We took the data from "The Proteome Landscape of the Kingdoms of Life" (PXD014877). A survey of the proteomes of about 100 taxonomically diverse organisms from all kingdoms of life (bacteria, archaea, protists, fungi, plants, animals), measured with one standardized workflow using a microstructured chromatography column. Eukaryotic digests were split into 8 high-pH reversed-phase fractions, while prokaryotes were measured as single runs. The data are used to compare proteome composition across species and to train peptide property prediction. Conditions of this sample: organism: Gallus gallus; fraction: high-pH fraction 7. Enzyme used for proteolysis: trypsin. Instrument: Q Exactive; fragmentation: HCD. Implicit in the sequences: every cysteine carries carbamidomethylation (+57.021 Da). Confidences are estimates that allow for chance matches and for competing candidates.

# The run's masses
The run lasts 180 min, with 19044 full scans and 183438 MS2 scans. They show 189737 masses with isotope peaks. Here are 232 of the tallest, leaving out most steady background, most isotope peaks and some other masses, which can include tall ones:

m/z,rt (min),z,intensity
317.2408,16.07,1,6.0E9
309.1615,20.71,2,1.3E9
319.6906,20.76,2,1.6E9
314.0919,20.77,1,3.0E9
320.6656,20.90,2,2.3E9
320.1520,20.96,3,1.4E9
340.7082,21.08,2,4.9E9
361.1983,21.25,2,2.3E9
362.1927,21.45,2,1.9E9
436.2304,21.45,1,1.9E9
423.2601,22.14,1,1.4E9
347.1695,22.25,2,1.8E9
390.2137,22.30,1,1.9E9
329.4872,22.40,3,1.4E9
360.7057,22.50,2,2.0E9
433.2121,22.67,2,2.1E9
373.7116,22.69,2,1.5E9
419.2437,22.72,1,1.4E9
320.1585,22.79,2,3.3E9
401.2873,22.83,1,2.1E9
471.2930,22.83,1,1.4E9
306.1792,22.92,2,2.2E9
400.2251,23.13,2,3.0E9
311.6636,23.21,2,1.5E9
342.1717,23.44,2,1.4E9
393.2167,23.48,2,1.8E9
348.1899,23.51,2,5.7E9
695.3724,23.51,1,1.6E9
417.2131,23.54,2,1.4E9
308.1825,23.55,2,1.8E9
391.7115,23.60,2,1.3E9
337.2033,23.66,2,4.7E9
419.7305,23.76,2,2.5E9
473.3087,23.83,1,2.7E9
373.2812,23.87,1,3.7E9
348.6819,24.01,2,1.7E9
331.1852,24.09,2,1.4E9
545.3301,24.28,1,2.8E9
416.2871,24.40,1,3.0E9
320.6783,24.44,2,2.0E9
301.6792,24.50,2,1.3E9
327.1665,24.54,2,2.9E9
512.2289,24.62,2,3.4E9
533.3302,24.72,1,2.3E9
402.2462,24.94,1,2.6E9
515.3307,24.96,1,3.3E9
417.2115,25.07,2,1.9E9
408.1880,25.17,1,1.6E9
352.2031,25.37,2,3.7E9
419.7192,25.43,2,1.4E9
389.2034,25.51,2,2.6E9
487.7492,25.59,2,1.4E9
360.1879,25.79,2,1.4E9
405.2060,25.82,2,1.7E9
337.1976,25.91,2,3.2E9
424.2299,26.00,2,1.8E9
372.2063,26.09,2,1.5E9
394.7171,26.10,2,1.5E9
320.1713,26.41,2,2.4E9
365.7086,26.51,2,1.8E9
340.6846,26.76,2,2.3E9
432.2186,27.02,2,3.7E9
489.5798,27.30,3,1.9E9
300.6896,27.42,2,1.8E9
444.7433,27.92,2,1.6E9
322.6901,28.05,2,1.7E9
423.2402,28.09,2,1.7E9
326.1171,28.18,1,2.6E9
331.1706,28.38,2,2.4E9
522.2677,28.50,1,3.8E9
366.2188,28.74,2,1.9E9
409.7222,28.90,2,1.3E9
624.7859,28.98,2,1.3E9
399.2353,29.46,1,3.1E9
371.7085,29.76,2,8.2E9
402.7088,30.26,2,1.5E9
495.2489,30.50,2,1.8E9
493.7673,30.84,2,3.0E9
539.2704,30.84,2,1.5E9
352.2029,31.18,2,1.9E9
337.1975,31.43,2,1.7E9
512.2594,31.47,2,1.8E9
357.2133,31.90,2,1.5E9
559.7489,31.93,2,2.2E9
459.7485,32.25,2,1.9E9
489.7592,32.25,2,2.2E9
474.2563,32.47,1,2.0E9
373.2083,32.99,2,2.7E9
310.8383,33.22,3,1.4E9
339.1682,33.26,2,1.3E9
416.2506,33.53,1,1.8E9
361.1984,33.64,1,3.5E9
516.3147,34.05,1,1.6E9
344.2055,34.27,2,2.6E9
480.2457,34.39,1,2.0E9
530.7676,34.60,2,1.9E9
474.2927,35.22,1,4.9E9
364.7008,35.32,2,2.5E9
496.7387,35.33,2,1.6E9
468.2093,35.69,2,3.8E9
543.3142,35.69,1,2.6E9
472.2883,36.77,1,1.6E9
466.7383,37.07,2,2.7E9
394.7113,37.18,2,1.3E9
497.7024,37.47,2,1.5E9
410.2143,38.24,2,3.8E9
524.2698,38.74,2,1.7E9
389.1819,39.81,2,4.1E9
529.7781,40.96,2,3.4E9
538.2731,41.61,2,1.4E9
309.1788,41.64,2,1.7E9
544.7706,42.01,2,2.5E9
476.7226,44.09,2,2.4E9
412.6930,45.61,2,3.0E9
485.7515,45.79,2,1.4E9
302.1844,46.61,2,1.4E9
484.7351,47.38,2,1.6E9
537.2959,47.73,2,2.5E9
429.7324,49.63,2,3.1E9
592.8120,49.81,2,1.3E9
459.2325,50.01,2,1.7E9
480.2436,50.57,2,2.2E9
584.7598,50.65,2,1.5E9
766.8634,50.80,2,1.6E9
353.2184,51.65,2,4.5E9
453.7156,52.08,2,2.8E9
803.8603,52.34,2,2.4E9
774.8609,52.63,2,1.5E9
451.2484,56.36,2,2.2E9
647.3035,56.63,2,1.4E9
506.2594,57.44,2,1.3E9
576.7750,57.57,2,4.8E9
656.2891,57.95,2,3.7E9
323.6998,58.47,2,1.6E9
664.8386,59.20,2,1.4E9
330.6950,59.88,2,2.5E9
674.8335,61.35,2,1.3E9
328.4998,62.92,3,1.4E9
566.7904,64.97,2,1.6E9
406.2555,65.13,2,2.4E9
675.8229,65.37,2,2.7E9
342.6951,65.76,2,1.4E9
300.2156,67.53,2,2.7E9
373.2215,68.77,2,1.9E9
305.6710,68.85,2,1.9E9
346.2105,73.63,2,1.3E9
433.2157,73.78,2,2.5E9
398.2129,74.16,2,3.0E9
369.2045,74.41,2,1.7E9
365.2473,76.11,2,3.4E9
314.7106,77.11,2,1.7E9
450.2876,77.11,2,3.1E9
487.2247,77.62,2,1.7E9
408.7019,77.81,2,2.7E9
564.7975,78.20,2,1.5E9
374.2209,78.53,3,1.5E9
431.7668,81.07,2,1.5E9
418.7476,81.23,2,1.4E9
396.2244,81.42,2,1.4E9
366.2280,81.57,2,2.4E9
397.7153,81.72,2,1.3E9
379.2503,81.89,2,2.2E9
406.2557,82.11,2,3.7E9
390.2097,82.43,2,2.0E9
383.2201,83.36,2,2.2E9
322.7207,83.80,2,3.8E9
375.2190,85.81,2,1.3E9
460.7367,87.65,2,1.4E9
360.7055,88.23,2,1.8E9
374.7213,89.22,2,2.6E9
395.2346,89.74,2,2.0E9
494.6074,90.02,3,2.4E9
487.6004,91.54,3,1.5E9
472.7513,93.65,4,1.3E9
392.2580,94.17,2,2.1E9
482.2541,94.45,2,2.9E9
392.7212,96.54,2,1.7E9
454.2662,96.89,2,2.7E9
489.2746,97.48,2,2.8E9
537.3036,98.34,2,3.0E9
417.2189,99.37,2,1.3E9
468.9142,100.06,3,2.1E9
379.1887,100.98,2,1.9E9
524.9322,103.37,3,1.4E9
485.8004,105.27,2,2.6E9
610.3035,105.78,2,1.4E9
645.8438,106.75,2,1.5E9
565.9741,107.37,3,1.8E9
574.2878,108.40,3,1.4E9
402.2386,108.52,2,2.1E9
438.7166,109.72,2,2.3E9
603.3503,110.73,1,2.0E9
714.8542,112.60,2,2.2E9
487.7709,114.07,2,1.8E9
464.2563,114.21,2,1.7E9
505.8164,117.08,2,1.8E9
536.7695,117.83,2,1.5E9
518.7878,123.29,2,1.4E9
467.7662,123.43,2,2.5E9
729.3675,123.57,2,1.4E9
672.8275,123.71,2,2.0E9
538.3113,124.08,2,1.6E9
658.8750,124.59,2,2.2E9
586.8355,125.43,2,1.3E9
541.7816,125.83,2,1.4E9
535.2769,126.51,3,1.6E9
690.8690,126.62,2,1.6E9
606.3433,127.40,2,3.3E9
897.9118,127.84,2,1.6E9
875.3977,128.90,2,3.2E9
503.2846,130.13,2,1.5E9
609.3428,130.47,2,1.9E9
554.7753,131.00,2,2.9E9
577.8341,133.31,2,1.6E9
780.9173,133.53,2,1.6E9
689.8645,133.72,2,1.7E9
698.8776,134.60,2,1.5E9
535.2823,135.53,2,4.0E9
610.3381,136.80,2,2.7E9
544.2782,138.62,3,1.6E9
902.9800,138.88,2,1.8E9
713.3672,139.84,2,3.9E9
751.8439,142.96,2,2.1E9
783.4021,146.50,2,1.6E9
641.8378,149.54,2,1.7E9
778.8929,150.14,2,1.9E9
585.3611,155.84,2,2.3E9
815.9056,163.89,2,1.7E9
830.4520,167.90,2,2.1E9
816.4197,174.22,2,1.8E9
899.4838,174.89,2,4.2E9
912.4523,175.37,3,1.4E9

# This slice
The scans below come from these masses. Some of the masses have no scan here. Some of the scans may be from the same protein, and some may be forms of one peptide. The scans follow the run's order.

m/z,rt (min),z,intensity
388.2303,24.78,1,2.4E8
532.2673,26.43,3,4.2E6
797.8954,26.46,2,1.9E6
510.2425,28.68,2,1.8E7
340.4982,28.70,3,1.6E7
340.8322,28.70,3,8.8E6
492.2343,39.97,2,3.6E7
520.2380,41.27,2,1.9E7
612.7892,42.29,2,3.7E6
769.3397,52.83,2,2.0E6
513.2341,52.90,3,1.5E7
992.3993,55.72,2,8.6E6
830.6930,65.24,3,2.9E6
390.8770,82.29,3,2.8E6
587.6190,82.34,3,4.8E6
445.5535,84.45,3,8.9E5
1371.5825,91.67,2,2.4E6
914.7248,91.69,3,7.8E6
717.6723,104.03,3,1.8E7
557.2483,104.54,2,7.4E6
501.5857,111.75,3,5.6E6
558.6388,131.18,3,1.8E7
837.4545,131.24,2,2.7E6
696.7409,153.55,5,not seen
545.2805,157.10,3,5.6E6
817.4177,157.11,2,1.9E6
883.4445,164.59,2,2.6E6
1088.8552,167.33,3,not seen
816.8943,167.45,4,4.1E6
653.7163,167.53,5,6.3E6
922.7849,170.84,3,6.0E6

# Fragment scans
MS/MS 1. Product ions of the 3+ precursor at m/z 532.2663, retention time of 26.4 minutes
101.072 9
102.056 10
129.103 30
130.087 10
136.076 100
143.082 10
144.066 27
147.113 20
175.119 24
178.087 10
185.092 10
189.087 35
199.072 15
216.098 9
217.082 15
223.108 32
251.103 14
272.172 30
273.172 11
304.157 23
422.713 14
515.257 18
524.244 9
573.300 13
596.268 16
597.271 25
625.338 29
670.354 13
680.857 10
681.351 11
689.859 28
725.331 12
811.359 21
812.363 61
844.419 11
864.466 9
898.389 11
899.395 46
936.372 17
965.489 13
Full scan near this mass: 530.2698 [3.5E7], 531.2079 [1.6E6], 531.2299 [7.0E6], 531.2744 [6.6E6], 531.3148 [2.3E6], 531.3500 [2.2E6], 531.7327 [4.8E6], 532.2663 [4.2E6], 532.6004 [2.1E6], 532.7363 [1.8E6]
Matches:
* DTETQRPPPPNTNK, 90%
Protein: Ribosome quality control complex subunit NEMF (NEMF, A0A8V0Z307)
Annotated peaks: 101.072 [immonium Q]; 102.056 [immonium E]; 129.103 [y1-H2O]; 130.087 [y1-NH3]; 147.113 [y1]; 189.087 [a2]; 199.072 [b2-H2O]; 217.082 [b2]; 515.257 [internal ETQR]; 524.244 [internal PPNTN]; 573.300 [y5]; 625.338 [y11++]; 670.354 [y6]; 680.857 [y12-H2O++]; 681.351 [y12-NH3++]; 689.859 [y12++]; 811.359 [b7-NH3]; 864.466 [y8]

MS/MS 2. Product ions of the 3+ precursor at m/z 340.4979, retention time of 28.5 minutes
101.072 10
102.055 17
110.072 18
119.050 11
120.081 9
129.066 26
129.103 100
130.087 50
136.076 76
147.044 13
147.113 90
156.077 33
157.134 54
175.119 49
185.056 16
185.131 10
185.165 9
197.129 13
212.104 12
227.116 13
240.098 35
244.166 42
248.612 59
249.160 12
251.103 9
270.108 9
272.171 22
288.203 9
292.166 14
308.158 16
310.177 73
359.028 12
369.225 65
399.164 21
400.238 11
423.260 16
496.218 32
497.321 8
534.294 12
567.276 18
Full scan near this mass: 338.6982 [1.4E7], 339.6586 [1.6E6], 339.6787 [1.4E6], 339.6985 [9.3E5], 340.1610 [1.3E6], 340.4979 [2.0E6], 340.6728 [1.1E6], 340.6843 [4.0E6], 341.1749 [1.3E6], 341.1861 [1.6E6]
Matches:
* DDEYKPPR, 98%
Protein: Zinc transporter 7 (SLC30A7, Q5MNV6)
Annotated peaks: 102.055 [immonium E]; 136.076 [immonium Y]; 175.119 [y1]; 249.160 [y4++]; 272.171 [y2]; 369.225 [y3]; 497.321 [y4]

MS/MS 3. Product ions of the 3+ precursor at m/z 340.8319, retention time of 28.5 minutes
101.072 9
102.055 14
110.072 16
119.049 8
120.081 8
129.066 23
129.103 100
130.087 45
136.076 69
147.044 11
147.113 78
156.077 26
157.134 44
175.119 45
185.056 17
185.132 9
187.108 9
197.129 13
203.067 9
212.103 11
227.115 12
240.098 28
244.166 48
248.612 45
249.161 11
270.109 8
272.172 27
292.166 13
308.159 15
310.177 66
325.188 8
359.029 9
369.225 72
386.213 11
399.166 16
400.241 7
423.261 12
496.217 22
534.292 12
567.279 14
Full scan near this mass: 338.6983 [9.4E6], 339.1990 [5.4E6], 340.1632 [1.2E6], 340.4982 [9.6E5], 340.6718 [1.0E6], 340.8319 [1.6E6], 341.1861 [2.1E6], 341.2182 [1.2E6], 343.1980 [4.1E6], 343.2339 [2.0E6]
Matches:
* DDEYKPPR as its M+1 isotope, 80%
Protein: Zinc transporter 7 (SLC30A7, Q5MNV6), if the peptide is right
Annotated peaks: 102.055 [immonium E]; 136.076 [immonium Y]; 175.119 [y1]; 203.067 [a2]; 249.161 [y4++]; 272.172 [y2]; 369.225 [y3]; 386.213 [y6-H2O++]

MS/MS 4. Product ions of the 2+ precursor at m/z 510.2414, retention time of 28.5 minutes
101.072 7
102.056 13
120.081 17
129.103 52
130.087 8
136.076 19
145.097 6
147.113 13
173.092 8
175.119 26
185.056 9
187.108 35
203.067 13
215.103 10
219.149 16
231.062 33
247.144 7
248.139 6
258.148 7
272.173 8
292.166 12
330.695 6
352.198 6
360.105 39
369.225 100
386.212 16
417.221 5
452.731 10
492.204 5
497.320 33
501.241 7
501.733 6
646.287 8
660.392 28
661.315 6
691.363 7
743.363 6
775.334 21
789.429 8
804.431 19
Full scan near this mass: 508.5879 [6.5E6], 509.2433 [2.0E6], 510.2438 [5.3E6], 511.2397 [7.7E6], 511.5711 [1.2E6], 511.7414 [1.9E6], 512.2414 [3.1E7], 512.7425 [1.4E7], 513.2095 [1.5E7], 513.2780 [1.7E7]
Same neutral mass as scan 2, at another charge and at about the same time. Shared peaks include scan 2's y1, y2, y3 and y4.
Matches:
* DDEYKPPR, 99%
Protein: Zinc transporter 7 (SLC30A7, Q5MNV6)
Annotated peaks: 102.056 [immonium E]; 136.076 [immonium Y]; 175.119 [y1]; 203.067 [a2]; 231.062 [b2]; 272.173 [y2]; 292.166 [internal YK]; 330.695 [y5++]; 352.198 [y3-NH3]; 360.105 [b3]; 369.225 [y3]; 386.212 [y6-H2O++]; 452.731 [y7++]; 497.320 [y4]; 501.241 [prec-H2O++]; 501.733 [prec-NH3++]; 789.429 [y6]

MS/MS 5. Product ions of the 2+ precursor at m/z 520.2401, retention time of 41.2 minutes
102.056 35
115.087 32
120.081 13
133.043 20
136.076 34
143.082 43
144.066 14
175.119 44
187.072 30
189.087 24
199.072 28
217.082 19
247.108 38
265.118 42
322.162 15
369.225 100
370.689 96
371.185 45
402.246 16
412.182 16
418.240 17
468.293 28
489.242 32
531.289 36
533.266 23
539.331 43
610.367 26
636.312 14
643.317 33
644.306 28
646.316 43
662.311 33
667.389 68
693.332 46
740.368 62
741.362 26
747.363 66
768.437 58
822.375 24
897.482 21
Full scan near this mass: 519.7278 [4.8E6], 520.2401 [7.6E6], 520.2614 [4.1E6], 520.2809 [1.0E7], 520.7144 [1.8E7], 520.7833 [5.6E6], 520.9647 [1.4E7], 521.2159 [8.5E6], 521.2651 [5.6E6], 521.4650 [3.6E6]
Matches:
* EYTDENIR, 99%
Protein: Mediator of RNA polymerase II transcription subunit 7 (MED7, E1C6N9)
Annotated peaks: 102.056 [a1]; 136.076 [immonium Y]; 175.119 [y1]; 265.118 [a2]; 402.246 [y3]; 531.289 [y4]; 646.316 [y5]; 747.363 [y6]

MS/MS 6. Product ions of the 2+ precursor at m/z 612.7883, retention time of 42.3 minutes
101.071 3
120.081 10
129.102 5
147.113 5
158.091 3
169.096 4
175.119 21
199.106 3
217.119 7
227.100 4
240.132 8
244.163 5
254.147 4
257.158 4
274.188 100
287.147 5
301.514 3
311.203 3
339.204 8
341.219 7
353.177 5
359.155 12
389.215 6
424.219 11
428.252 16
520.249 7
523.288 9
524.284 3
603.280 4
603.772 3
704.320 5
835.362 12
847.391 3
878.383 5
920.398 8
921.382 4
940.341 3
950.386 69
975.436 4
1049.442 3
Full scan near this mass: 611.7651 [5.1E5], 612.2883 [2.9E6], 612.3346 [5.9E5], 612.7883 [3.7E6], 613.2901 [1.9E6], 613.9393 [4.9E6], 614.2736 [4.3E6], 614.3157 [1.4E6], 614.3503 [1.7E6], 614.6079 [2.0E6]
Matches:
* FRTDEADDVR as its M+1 isotope, 99%
Protein: Ribosome quality control complex subunit NEMF (NEMF, A0A8V0Z307)
Annotated peaks: 120.081 [immonium F]; 158.091 [y1-NH3]; 175.119 [y1]; 257.158 [y2-NH3]; 274.188 [y2]; 389.215 [y3]; 520.249 [b4]; 603.280 [prec-H2O++]; 603.772 [prec-NH3++]; 704.320 [y6]; 835.362 [b7]; 920.398 [y8]; 950.386 [b8]

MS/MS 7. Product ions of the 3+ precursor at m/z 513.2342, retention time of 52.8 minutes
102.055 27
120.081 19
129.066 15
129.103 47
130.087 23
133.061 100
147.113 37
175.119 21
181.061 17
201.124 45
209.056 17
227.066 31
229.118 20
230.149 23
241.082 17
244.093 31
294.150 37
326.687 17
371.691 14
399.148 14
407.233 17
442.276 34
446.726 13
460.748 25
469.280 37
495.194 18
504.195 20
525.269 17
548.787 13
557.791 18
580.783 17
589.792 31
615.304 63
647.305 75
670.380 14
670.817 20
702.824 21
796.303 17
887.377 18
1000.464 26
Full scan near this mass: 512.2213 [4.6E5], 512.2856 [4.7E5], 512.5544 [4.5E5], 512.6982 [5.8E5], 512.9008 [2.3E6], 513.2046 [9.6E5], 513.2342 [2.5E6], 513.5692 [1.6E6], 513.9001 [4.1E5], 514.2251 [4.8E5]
Matches:
* DQDEEDRELIM(+15.99)K as its M+1 isotope, 99%
Protein: Ribosome quality control complex subunit NEMF (NEMF, A0A8V0Z307)
Annotated peaks: 102.055 [immonium E]; 129.103 [y1-H2O]; 130.087 [y1-NH3]; 147.113 [y1]; 227.066 [b2-NH3]; 230.149 [y2-CH4SO]; 244.093 [b2]; 294.150 [y2]; 407.233 [y3]; 460.748 [y7++]; 525.269 [y8++]; 557.791 [y9-CH4SO++]; 580.783 [y9-H2O++]; 589.792 [y9++]; 615.304 [y10-CH4SO++]; 647.305 [y10++]; 702.824 [y11-NH3++]

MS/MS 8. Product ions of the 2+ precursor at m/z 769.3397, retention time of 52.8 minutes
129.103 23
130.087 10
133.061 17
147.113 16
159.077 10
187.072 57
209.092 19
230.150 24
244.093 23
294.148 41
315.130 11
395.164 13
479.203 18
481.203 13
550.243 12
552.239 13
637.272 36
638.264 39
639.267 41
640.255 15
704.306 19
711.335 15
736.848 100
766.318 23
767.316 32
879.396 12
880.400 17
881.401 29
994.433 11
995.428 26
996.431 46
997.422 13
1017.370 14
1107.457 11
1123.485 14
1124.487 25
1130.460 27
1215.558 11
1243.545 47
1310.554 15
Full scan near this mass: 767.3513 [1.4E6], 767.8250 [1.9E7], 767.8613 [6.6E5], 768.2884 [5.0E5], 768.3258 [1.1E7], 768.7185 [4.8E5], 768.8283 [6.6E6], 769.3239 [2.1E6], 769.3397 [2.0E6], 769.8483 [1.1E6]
Matches:
* DQDEEDRELIM(+15.99)K as its M+1 isotope, 90%
Protein: Ribosome quality control complex subunit NEMF (NEMF, A0A8V0Z307)
Annotated peaks: 129.103 [y1-H2O]; 130.087 [y1-NH3]; 147.113 [y1]; 230.150 [y2-CH4SO]; 244.093 [b2]; 294.148 [y2]; 711.335 [y11++]; 736.848 [prec-CH4SO++]; 1017.370 [b8]; 1130.460 [b9]; 1215.558 [a10]; 1243.545 [b10]

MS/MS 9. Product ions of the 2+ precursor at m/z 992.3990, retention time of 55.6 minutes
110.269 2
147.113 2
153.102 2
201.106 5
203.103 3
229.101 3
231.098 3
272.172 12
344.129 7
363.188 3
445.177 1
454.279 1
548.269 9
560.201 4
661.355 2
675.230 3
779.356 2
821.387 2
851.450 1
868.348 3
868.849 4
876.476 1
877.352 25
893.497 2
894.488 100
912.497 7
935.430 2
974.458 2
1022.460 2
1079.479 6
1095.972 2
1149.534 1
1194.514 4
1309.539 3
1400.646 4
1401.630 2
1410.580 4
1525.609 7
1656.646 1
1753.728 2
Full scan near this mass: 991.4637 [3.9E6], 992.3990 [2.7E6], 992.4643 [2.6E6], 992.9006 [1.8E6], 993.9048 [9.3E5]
Matches:
* TEPMDTDDGSNCIGQSEK, 99%
Protein: Mediator of RNA polymerase II transcription subunit 7 (MED7, E1C6N9)
Annotated peaks: 147.113 [y1]; 203.103 [a2]; 231.098 [b2]; 344.129 [internal PMD]; 363.188 [y3]; 445.177 [internal PMDT]; 548.269 [y5]; 560.201 [internal PMDTD]; 661.355 [y6]; 675.230 [internal PMDTDD]; 821.387 [y7]; 868.348 [y16-H2O++]; 868.849 [y16-NH3++]; 877.352 [y16++]; 935.430 [y8]; 1022.460 [y9]; 1079.479 [y10]; 1194.514 [y11]; 1309.539 [y12]; 1410.580 [y13]; 1525.609 [y14]; 1656.646 [y15]; 1753.728 [y16]

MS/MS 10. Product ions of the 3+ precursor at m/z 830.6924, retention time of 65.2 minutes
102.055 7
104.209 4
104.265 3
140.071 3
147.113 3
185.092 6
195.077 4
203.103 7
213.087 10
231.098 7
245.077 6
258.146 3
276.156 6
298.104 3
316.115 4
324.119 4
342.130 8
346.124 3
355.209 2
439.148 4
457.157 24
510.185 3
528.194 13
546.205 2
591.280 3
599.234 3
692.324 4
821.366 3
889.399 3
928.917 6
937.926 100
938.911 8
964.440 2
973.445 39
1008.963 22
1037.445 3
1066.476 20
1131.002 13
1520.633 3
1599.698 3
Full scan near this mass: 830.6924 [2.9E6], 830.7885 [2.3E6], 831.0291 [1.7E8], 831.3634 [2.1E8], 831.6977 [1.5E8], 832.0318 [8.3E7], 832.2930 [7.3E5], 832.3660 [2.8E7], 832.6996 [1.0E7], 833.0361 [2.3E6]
Matches: not identified
Several fragments fit a peptide of similar m/z: ETEDAAPTRPQEESEETWEEK (3+), giving 147.113 [y1]; 231.098 [b2]; 276.156 [y2]; 546.205 [b5]; 591.280 [y4]; 692.324 [y5]; 821.366 [y6]; 1037.445 [y8]; 1520.633 [y12]

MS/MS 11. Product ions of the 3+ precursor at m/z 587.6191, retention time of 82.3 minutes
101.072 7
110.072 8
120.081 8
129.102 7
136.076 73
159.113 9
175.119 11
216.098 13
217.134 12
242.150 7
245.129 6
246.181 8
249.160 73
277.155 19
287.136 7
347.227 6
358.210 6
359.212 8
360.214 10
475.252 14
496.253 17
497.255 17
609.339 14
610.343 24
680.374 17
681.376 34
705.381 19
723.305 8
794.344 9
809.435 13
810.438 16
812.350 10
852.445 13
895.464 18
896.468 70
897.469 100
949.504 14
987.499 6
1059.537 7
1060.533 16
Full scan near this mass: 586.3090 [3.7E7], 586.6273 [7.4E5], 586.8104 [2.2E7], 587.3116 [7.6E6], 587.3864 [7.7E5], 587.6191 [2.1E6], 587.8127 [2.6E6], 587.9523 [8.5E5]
Matches: no reliable match

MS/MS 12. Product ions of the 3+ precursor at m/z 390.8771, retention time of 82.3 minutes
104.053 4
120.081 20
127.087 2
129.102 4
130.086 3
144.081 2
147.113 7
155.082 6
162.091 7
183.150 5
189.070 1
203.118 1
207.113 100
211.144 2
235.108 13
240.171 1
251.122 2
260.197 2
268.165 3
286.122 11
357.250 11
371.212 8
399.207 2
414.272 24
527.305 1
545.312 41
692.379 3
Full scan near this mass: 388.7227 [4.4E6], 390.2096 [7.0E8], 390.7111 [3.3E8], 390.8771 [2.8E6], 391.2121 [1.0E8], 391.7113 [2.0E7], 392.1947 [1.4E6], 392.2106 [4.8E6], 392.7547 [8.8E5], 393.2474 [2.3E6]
Matches: unknown

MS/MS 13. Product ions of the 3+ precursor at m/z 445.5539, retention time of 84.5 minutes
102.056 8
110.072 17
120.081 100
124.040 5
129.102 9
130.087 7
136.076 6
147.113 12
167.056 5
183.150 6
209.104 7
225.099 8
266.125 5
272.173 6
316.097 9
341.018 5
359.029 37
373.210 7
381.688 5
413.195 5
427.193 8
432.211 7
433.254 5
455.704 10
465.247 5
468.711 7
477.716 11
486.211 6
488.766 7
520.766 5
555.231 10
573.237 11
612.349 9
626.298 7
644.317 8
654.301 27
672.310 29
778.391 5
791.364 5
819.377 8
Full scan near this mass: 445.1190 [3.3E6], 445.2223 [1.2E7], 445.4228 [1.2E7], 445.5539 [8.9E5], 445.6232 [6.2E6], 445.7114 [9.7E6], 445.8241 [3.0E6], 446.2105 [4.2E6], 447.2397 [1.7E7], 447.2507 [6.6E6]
Matches: no reliable match

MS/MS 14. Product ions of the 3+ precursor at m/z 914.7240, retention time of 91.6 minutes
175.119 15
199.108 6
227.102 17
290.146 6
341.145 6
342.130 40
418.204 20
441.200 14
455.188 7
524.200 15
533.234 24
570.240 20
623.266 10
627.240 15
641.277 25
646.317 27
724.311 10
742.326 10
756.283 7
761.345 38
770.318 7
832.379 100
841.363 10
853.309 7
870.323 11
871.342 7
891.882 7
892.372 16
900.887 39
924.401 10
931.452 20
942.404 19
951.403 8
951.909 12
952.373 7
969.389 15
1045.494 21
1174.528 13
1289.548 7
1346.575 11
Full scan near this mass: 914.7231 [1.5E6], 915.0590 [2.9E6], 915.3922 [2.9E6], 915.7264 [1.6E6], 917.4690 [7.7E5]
Matches:
* EAPEDVEATPENNGDENVADLDQDR, 99%
Protein: Ribosome quality control complex subunit NEMF (NEMF, A0A8V0Z307)
Annotated peaks: 175.119 [y1]; 199.108 [internal TP]; 227.102 [internal PE]; 290.146 [y2]; 341.145 [internal PEN]; 342.130 [internal PED]; 418.204 [y3]; 441.200 [internal PEDV]; 455.188 [internal PENN]; 524.200 [b5-H2O]; 533.234 [y4]; 570.240 [internal PEDVE]; 623.266 [b6-H2O]; 627.240 [internal PENNGD]; 641.277 [b6]; 646.317 [y5]; 742.326 [a7]; 761.345 [y6]; 770.318 [b7]; 832.379 [y7]; 841.363 [b8]; 891.882 [y16-H2O++]; 892.372 [y16-NH3++]; 900.887 [y16++]; 924.401 [b9-H2O]; 931.452 [y8]; 942.404 [b9]; 951.403 [y17++]; 951.909 [y17++ 13C]; 1045.494 [y9]; 1174.528 [y10]; 1289.548 [y11]; 1346.575 [y12]

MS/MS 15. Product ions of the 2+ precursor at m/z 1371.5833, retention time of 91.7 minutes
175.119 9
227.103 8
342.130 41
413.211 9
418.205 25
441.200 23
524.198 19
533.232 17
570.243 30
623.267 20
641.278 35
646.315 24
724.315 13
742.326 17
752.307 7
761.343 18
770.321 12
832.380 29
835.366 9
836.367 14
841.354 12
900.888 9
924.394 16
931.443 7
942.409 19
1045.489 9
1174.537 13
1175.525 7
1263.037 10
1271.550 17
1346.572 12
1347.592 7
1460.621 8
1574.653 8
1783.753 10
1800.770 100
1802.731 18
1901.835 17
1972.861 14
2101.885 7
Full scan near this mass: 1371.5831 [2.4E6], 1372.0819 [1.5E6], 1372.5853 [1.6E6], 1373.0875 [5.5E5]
Same neutral mass as scan 14, in a different charge state and at about the same time. Shared peaks include that scan's y5, y6, y7, y8, y9, y10, y12 and y16++.
Matches:
* EAPEDVEATPENNGDENVADLDQDR, 99%
Protein: Ribosome quality control complex subunit NEMF (NEMF, A0A8V0Z307)
Annotated peaks: 175.119 [y1]; 227.103 [internal PE]; 342.130 [internal PED]; 418.205 [y3]; 441.200 [internal PEDV]; 524.198 [b5-H2O]; 533.232 [y4]; 570.243 [internal PEDVE]; 623.267 [b6-H2O]; 641.278 [b6]; 646.315 [y5]; 742.326 [a7]; 752.307 [b7-H2O]; 761.343 [y6]; 770.321 [b7]; 832.380 [y7]; 841.354 [b8]; 900.888 [y16++]; 924.394 [b9-H2O]; 931.443 [y8]; 942.409 [b9]; 1045.489 [y9]; 1174.537 [y10]; 1263.037 [y23-NH3++]; 1271.550 [y23++]; 1346.572 [y12]; 1460.621 [y13]; 1574.653 [y14]; 1783.753 [y16-NH3]; 1800.770 [y16]; 1901.835 [y17]; 1972.861 [y18]; 2101.885 [y19]

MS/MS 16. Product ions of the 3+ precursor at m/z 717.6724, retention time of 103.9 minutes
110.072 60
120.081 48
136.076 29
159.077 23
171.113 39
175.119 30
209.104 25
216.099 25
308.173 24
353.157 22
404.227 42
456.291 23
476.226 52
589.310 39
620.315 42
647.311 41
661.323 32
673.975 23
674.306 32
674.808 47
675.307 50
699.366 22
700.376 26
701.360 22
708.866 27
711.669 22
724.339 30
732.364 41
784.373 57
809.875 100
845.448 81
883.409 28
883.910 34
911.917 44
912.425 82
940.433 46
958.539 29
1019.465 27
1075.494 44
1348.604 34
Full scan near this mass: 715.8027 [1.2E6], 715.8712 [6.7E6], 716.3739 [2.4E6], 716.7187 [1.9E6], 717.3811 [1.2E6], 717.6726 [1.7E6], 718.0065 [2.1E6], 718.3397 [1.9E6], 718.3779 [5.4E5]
Matches:
* LGTGGFGNVCLYQHQDTGAR, 99%
Protein: Inhibitor of nuclear factor kappa-B kinase subunit alpha (CHUK, Q5ZJB4)
Annotated peaks: 110.072 [immonium H]; 120.081 [immonium F]; 136.076 [immonium Y]; 159.077 [internal GT]; 171.113 [b2]; 175.119 [y1]; 216.099 [internal GTG]; 404.227 [y4]; 647.311 [y6]; 674.808 [y11++]; 675.307 [y11++ 13C]; 711.669 [prec-H2O+++]; 724.339 [y12++]; 784.373 [y7]; 809.875 [y14++]; 883.409 [y15++]; 883.910 [y15++ 13C]; 911.917 [y16++]; 912.425 [y8]; 940.433 [y17++]; 1019.465 [y19++]; 1075.494 [y9]; 1348.604 [y11]

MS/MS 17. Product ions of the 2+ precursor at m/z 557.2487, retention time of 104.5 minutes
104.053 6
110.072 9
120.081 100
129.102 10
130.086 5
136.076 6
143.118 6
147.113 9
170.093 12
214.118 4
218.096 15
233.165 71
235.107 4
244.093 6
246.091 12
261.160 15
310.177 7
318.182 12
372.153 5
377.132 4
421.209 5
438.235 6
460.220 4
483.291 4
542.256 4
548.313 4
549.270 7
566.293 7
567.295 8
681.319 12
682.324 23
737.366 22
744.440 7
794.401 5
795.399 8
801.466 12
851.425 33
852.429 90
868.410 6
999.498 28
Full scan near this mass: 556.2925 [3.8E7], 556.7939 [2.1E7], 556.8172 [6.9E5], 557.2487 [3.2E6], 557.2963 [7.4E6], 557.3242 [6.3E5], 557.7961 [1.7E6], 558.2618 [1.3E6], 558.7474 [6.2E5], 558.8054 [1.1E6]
Matches:
* NMMPSGFAMK, 90%
Protein: Ribosome quality control complex subunit NEMF (NEMF, A0A8V0Z307)
Annotated peaks: 104.053 [immonium M]; 120.081 [immonium F]; 129.102 [y1-H2O]; 130.086 [y1-NH3]; 147.113 [y1]; 218.096 [a2]; 246.091 [b2]; 377.132 [b3]; 460.220 [internal PSGFA]; 737.366 [y7]; 868.410 [y8]

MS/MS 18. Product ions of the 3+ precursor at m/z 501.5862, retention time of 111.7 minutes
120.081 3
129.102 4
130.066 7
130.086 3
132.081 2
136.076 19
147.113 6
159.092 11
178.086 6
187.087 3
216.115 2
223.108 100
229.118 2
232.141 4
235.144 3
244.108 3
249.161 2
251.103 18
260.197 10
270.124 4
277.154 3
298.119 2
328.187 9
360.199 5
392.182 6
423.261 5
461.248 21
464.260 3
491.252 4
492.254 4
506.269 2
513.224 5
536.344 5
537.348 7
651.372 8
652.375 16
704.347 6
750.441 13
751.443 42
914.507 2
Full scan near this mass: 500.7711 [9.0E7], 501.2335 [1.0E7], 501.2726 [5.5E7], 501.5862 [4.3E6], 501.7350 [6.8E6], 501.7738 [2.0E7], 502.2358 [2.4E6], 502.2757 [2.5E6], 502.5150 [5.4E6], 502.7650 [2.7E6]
Matches: unidentified

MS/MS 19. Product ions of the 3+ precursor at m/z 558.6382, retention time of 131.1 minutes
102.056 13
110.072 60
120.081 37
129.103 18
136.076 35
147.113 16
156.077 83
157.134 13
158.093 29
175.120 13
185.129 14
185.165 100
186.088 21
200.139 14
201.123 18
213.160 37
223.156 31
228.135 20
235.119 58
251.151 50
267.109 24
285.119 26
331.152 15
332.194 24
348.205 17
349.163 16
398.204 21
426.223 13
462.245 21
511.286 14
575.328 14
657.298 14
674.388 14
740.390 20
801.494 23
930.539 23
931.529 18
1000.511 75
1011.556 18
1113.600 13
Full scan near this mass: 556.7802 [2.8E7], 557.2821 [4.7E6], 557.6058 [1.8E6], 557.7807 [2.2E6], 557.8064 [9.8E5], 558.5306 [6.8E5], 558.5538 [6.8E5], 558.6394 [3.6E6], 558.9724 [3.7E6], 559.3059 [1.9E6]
Matches:
* VLNPHLPYGATLIEH, 99%
Protein: Ribosome quality control complex subunit NEMF (NEMF, A0A8V0Z307)
Annotated peaks: 102.056 [immonium E]; 110.072 [immonium H]; 136.076 [immonium Y]; 156.077 [y1]; 185.165 [a2]; 200.139 [internal LN-CO]; 213.160 [b2]; 223.156 [internal HL-CO]; 228.135 [internal LN]; 235.119 [internal PH]; 251.151 [internal HL]; 267.109 [y2-H2O]; 285.119 [y2]; 348.205 [internal PHL]; 349.163 [internal NPH]; 398.204 [y3]; 462.245 [internal LNPH]; 511.286 [y4]; 674.388 [b6]; 740.390 [y7]; 1000.511 [y9]; 1113.600 [y10]

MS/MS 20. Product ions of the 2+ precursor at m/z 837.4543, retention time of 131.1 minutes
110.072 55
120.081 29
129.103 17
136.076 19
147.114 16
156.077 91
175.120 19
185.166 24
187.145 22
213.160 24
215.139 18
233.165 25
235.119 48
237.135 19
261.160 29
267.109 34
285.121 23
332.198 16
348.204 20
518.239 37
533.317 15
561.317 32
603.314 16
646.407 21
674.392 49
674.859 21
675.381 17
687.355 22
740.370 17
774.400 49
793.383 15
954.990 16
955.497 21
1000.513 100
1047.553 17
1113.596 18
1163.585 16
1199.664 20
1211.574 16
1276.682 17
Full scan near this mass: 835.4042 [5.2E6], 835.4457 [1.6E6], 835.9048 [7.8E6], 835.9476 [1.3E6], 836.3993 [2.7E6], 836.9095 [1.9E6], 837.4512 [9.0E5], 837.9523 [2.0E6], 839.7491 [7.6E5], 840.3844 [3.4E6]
Same neutral mass as scan 19, in a different charge state and at about the same time. The peaks in common include scan 19's b2, y1, y2, y9 and y10.
Matches:
* VLNPHLPYGATLIEH, 90%
Protein: Ribosome quality control complex subunit NEMF (NEMF, A0A8V0Z307)
Annotated peaks: 110.072 [immonium H]; 136.076 [immonium Y]; 156.077 [y1]; 185.166 [a2]; 187.145 [internal TL-CO]; 213.160 [b2]; 215.139 [internal TL]; 235.119 [internal PH]; 267.109 [y2-H2O]; 285.121 [y2]; 348.204 [internal PHL]; 533.317 [a5]; 561.317 [b5]; 603.314 [internal PYGATL]; 1000.513 [y9]; 1113.596 [y10]

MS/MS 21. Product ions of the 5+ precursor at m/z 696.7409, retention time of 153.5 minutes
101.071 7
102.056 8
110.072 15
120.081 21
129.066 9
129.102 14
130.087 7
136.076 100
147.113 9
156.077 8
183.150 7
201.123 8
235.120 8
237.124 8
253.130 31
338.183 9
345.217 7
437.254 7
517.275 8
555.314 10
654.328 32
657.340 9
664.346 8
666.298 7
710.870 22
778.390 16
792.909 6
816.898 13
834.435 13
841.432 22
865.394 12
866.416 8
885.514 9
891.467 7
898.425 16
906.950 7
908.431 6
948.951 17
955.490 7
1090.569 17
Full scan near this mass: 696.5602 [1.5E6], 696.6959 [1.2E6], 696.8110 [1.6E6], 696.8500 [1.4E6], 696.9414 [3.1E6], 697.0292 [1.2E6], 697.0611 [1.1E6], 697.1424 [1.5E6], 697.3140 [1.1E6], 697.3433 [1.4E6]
Matches:
* KPSLEPDKPAEDIYTYEEFHPFLFSQHSK, 90%
Protein: Ribosome quality control complex subunit NEMF (NEMF, A0A8V0Z307)
Annotated peaks: 101.071 [immonium Q]; 102.056 [immonium E]; 110.072 [immonium H]; 120.081 [immonium F]; 129.102 [y1-H2O]; 130.087 [y1-NH3]; 136.076 [immonium Y]; 147.113 [y1]; 201.123 [internal SL]; 235.120 [internal HP]; 555.314 [b5]; 654.328 [b12++]; 710.870 [b13++]; 816.898 [y13++]; 898.425 [y14++]; 948.951 [y15++]; 1090.569 [y9]

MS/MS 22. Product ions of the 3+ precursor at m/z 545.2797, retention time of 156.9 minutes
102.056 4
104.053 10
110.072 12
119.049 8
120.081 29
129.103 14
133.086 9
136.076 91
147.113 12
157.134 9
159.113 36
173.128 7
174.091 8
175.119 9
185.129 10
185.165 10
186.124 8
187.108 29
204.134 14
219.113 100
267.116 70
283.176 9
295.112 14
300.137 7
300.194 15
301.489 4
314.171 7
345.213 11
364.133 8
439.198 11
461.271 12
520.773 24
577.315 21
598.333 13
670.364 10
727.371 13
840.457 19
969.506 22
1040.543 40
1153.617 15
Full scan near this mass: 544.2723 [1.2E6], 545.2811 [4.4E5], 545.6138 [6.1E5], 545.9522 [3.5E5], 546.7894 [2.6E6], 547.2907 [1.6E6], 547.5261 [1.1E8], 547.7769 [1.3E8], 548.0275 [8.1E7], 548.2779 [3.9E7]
Matches:
* YMSVIAELEHSGLGK, 99%
Protein: ATP synthase mitochondrial F1 complex assembly factor 1 (ATPAF1, A0A8V0ZT65)
Annotated peaks: 102.056 [immonium E]; 104.053 [immonium M]; 110.072 [immonium H]; 129.103 [y1-H2O]; 136.076 [immonium Y]; 147.113 [y1]; 157.134 [internal IA-CO]; 159.113 [y3++]; 185.129 [internal IA]; 186.124 [y2-H2O]; 187.108 [y2-NH3]; 204.134 [y2]; 267.116 [a2]; 295.112 [b2]; 300.194 [y3-NH3]; 314.171 [internal IAE]; 364.133 [b3-H2O]; 461.271 [y5]; 520.773 [y10++]; 577.315 [y11++]; 598.333 [y6]; 670.364 [y13++]; 727.371 [y7]; 840.457 [y8]; 969.506 [y9]; 1040.543 [y10]; 1153.617 [y11]

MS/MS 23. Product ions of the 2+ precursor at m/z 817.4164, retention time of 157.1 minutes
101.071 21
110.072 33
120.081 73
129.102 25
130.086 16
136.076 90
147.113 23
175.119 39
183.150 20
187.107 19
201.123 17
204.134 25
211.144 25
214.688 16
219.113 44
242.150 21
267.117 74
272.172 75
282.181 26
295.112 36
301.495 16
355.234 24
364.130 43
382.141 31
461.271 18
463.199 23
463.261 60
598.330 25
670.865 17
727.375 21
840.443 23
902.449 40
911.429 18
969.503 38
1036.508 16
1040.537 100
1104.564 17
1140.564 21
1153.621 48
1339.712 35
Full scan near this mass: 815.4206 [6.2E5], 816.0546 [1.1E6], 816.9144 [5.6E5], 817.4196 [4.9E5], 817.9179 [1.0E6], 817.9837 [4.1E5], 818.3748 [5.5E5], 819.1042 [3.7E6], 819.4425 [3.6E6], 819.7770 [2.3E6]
The same neutral mass as scan 22, at another charge and at about the same time. The peaks in common include that scan's y1, y2, y5, y6, y7, y9, y10 and y11.
Matches:
* YMSVIAELEHSGLGK, 99%
Protein: ATP synthase mitochondrial F1 complex assembly factor 1 (ATPAF1, A0A8V0ZT65)
Annotated peaks: 110.072 [immonium H]; 129.102 [y1-H2O]; 130.086 [y1-NH3]; 136.076 [immonium Y]; 147.113 [y1]; 187.107 [y2-NH3]; 204.134 [y2]; 267.117 [a2]; 295.112 [b2]; 364.130 [b3-H2O]; 382.141 [b3]; 461.271 [y5]; 463.199 [b4-H2O]; 598.330 [y6]; 727.375 [y7]; 969.503 [y9]; 1036.508 [b9]; 1040.537 [y10]; 1153.621 [y11]; 1339.712 [y13]

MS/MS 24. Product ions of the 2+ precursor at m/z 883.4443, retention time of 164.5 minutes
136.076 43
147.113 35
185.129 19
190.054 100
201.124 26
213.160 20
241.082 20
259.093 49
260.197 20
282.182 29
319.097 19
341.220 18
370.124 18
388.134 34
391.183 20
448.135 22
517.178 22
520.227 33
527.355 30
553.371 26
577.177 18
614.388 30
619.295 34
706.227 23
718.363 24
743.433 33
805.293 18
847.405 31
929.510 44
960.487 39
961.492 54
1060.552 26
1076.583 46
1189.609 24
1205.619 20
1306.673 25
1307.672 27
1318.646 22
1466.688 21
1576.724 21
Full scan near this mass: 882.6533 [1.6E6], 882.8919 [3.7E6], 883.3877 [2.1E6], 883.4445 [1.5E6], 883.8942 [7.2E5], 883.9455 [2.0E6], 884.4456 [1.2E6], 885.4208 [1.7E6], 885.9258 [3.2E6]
Matches:
* LSVCTEFWESPAVIK, 99%
Protein: NRDE-2, necessary for RNA interference, domain containing (NRDE2, A0A8V0Z1Z2)
Annotated peaks: 147.113 [y1]; 201.124 [b2]; 260.197 [y2]; 282.182 [b3-H2O]; 527.355 [y5]; 614.388 [y6]; 743.433 [y7]; 929.510 [y8]; 1076.583 [y9]; 1205.619 [y10]; 1306.673 [y11]; 1307.672 [y11 13C]; 1466.688 [y12]

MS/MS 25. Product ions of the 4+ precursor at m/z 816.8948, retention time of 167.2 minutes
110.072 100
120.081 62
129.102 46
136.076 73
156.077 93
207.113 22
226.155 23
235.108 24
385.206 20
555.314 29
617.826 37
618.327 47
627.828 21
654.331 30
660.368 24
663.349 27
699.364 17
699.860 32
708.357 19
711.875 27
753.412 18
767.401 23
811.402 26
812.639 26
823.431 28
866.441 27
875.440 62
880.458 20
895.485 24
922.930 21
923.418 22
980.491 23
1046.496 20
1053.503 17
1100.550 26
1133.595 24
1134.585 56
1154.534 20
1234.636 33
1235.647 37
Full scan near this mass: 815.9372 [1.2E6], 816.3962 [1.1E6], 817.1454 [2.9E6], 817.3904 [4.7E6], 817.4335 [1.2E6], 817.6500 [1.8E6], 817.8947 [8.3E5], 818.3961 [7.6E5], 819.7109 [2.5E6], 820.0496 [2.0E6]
Against scan 21, this peptide measures about 215.12 Da lighter. Recurring here: scan 21's b5 and b12++. Shifted by that mass: scan 21's y9 to 875.440 (y7 here).
Matches:
* KPSLEPDKPAEDIYTYEEFHPFLFSQH, 90%
Protein: Ribosome quality control complex subunit NEMF (NEMF, A0A8V0Z307)
Annotated peaks: 110.072 [immonium H]; 120.081 [immonium F]; 136.076 [immonium Y]; 156.077 [y1]; 207.113 [internal FS-CO]; 226.155 [b2]; 235.108 [internal FS]; 555.314 [b5]; 654.331 [b12++]; 767.401 [b7]; 812.639 [prec-NH3++++]; 875.440 [y7]; 895.485 [b8]; 922.930 [y14++]; 1053.503 [b18++]

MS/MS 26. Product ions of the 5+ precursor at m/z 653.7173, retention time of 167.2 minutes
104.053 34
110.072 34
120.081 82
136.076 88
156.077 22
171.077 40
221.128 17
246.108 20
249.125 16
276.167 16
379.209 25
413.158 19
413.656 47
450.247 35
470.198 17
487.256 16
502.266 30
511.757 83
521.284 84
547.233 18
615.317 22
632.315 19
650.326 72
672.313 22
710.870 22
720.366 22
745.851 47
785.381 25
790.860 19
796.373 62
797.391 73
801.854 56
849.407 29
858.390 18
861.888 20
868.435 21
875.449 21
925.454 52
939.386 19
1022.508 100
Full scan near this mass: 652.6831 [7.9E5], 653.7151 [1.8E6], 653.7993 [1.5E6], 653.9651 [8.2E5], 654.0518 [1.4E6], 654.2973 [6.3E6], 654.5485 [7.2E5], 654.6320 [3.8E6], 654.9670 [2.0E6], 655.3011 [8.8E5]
Matches: unknown

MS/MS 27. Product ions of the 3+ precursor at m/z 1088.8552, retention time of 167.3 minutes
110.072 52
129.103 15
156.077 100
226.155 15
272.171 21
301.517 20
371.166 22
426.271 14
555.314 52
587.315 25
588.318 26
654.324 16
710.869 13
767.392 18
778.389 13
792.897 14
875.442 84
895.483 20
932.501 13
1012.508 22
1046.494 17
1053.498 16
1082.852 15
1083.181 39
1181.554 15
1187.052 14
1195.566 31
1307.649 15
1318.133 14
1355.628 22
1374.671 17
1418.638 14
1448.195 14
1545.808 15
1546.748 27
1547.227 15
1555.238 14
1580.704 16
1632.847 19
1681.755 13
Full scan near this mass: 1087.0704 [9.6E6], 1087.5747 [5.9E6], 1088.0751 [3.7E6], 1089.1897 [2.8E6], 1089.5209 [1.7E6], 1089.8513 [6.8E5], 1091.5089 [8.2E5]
Same neutral mass as scan 25, in a different charge state and at about the same time. Recurring here: that scan's b2, b5, b7, b8, b12++, b18++, y1 and y7.
Matches:
* KPSLEPDKPAEDIYTYEEFHPFLFSQH, 99%
Protein: Ribosome quality control complex subunit NEMF (NEMF, A0A8V0Z307)
Annotated peaks: 110.072 [immonium H]; 156.077 [y1]; 226.155 [b2]; 371.166 [y3]; 426.271 [b4]; 555.314 [b5]; 654.324 [b12++]; 710.869 [b13++]; 767.392 [b7]; 778.389 [y6]; 875.442 [y7]; 895.483 [b8]; 1012.508 [y8]; 1053.498 [b18++]; 1082.852 [prec-H2O+++]; 1083.181 [prec-NH3+++]; 1187.052 [b20-NH3++]; 1195.566 [b20++]; 1307.649 [b12]; 1355.628 [y22++]; 1546.748 [b26-NH3++]; 1555.238 [b26++]; 1580.704 [y12]; 1681.755 [y13]

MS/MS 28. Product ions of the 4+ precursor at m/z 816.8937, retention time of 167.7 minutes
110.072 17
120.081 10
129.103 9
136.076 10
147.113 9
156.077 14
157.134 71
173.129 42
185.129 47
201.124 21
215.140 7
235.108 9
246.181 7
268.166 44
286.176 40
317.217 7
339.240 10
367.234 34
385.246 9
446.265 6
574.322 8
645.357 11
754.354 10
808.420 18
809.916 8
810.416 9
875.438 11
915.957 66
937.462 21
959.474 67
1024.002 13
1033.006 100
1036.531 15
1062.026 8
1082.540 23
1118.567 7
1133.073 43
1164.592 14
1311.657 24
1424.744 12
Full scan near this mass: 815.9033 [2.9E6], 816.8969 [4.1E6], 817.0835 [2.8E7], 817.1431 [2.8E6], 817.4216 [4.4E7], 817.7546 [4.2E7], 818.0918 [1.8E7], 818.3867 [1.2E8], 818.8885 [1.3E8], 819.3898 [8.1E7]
Matches: none found

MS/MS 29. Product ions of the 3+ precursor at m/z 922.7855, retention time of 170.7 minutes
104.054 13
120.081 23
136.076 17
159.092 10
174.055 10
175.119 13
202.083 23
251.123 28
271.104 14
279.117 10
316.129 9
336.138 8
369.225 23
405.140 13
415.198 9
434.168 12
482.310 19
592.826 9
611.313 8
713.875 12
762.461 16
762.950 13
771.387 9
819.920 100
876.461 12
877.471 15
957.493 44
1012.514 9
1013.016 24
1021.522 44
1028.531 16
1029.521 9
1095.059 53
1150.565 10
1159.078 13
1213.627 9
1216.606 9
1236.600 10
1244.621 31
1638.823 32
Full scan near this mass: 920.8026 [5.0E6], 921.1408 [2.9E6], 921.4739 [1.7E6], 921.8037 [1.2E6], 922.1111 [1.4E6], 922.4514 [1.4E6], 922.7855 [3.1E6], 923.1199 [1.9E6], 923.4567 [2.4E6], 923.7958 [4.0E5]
Matches:
* MFGNQFQCDDLIIRPLESQGIER, 99%
Protein: Mediator of RNA polymerase II transcription subunit 7 (MED7, E1C6N9)
Annotated peaks: 104.054 [immonium M]; 120.081 [immonium F]; 175.119 [y1]; 251.123 [a2]; 279.117 [b2]; 336.138 [b3]; 592.826 [y10++]; 877.471 [y15++]; 957.493 [y16++]; 1012.514 [y17-H2O++]; 1013.016 [y17-NH3++]; 1021.522 [y17++]; 1028.531 [y9]; 1095.059 [y18++]; 1150.565 [y19-NH3++]; 1159.078 [y19++]; 1244.621 [y21++]

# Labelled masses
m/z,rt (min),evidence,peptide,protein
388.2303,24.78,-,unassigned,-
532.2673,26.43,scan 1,DTETQRPPPPNTNK,NEMF
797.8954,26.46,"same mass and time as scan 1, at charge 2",DTETQRPPPPNTNK,NEMF
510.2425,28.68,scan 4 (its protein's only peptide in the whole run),DDEYKPPR,SLC30A7 (rests on one peptide)
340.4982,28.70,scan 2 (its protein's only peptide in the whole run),DDEYKPPR,SLC30A7 (rests on one peptide)
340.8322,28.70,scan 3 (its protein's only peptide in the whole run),DDEYKPPR as its M+1 isotope (uncertain),"SLC30A7, if the peptide is right (rests on one peptide)"
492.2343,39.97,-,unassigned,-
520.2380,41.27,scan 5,EYTDENIR,MED7
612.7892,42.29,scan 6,FRTDEADDVR as its M+1 isotope,NEMF
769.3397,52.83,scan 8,DQDEEDRELIM(+15.99)K as its M+1 isotope,NEMF
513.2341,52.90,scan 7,DQDEEDRELIM(+15.99)K as its M+1 isotope,NEMF
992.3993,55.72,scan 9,TEPMDTDDGSNCIGQSEK,MED7
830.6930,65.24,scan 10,unassigned,-
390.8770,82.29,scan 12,unassigned,-
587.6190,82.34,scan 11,unassigned,-
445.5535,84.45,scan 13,unassigned,-
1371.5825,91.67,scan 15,EAPEDVEATPENNGDENVADLDQDR,NEMF
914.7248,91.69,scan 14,EAPEDVEATPENNGDENVADLDQDR,NEMF
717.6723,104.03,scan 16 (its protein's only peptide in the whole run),LGTGGFGNVCLYQHQDTGAR,CHUK (rests on one peptide)
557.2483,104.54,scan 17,NMMPSGFAMK,NEMF
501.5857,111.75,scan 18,unassigned,-
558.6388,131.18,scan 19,VLNPHLPYGATLIEH,NEMF
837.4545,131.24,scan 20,VLNPHLPYGATLIEH,NEMF
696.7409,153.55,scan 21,KPSLEPDKPAEDIYTYEEFHPFLFSQHSK,NEMF
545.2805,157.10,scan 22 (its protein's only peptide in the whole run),YMSVIAELEHSGLGK,ATPAF1 (rests on one peptide)
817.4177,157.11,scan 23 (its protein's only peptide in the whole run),YMSVIAELEHSGLGK,ATPAF1 (rests on one peptide)
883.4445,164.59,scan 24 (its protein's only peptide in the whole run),LSVCTEFWESPAVIK,NRDE2 (rests on one peptide)
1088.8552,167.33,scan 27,KPSLEPDKPAEDIYTYEEFHPFLFSQH,NEMF
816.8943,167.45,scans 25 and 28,KPSLEPDKPAEDIYTYEEFHPFLFSQH,NEMF
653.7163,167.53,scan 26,unassigned,-
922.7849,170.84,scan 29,MFGNQFQCDDLIIRPLESQGIER,MED7

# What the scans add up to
- Scans 1, 6, 7, 8, 14, 15, 17, 19, 20, 21, 25 and 27: 8 peptides of Ribosome quality control complex subunit NEMF (NEMF, A0A8V0Z307). These scans cover residues 68-77, 137-146, 186-200, 256-284, 713-737, 841-854 and 879-890 of its 1071 residues.
- Scans 5, 9 and 29: 3 peptides of Mediator of RNA polymerase II transcription subunit 7 (MED7, E1C6N9). These scans cover residues 20-27, 44-66 and 186-203 of its 230 residues.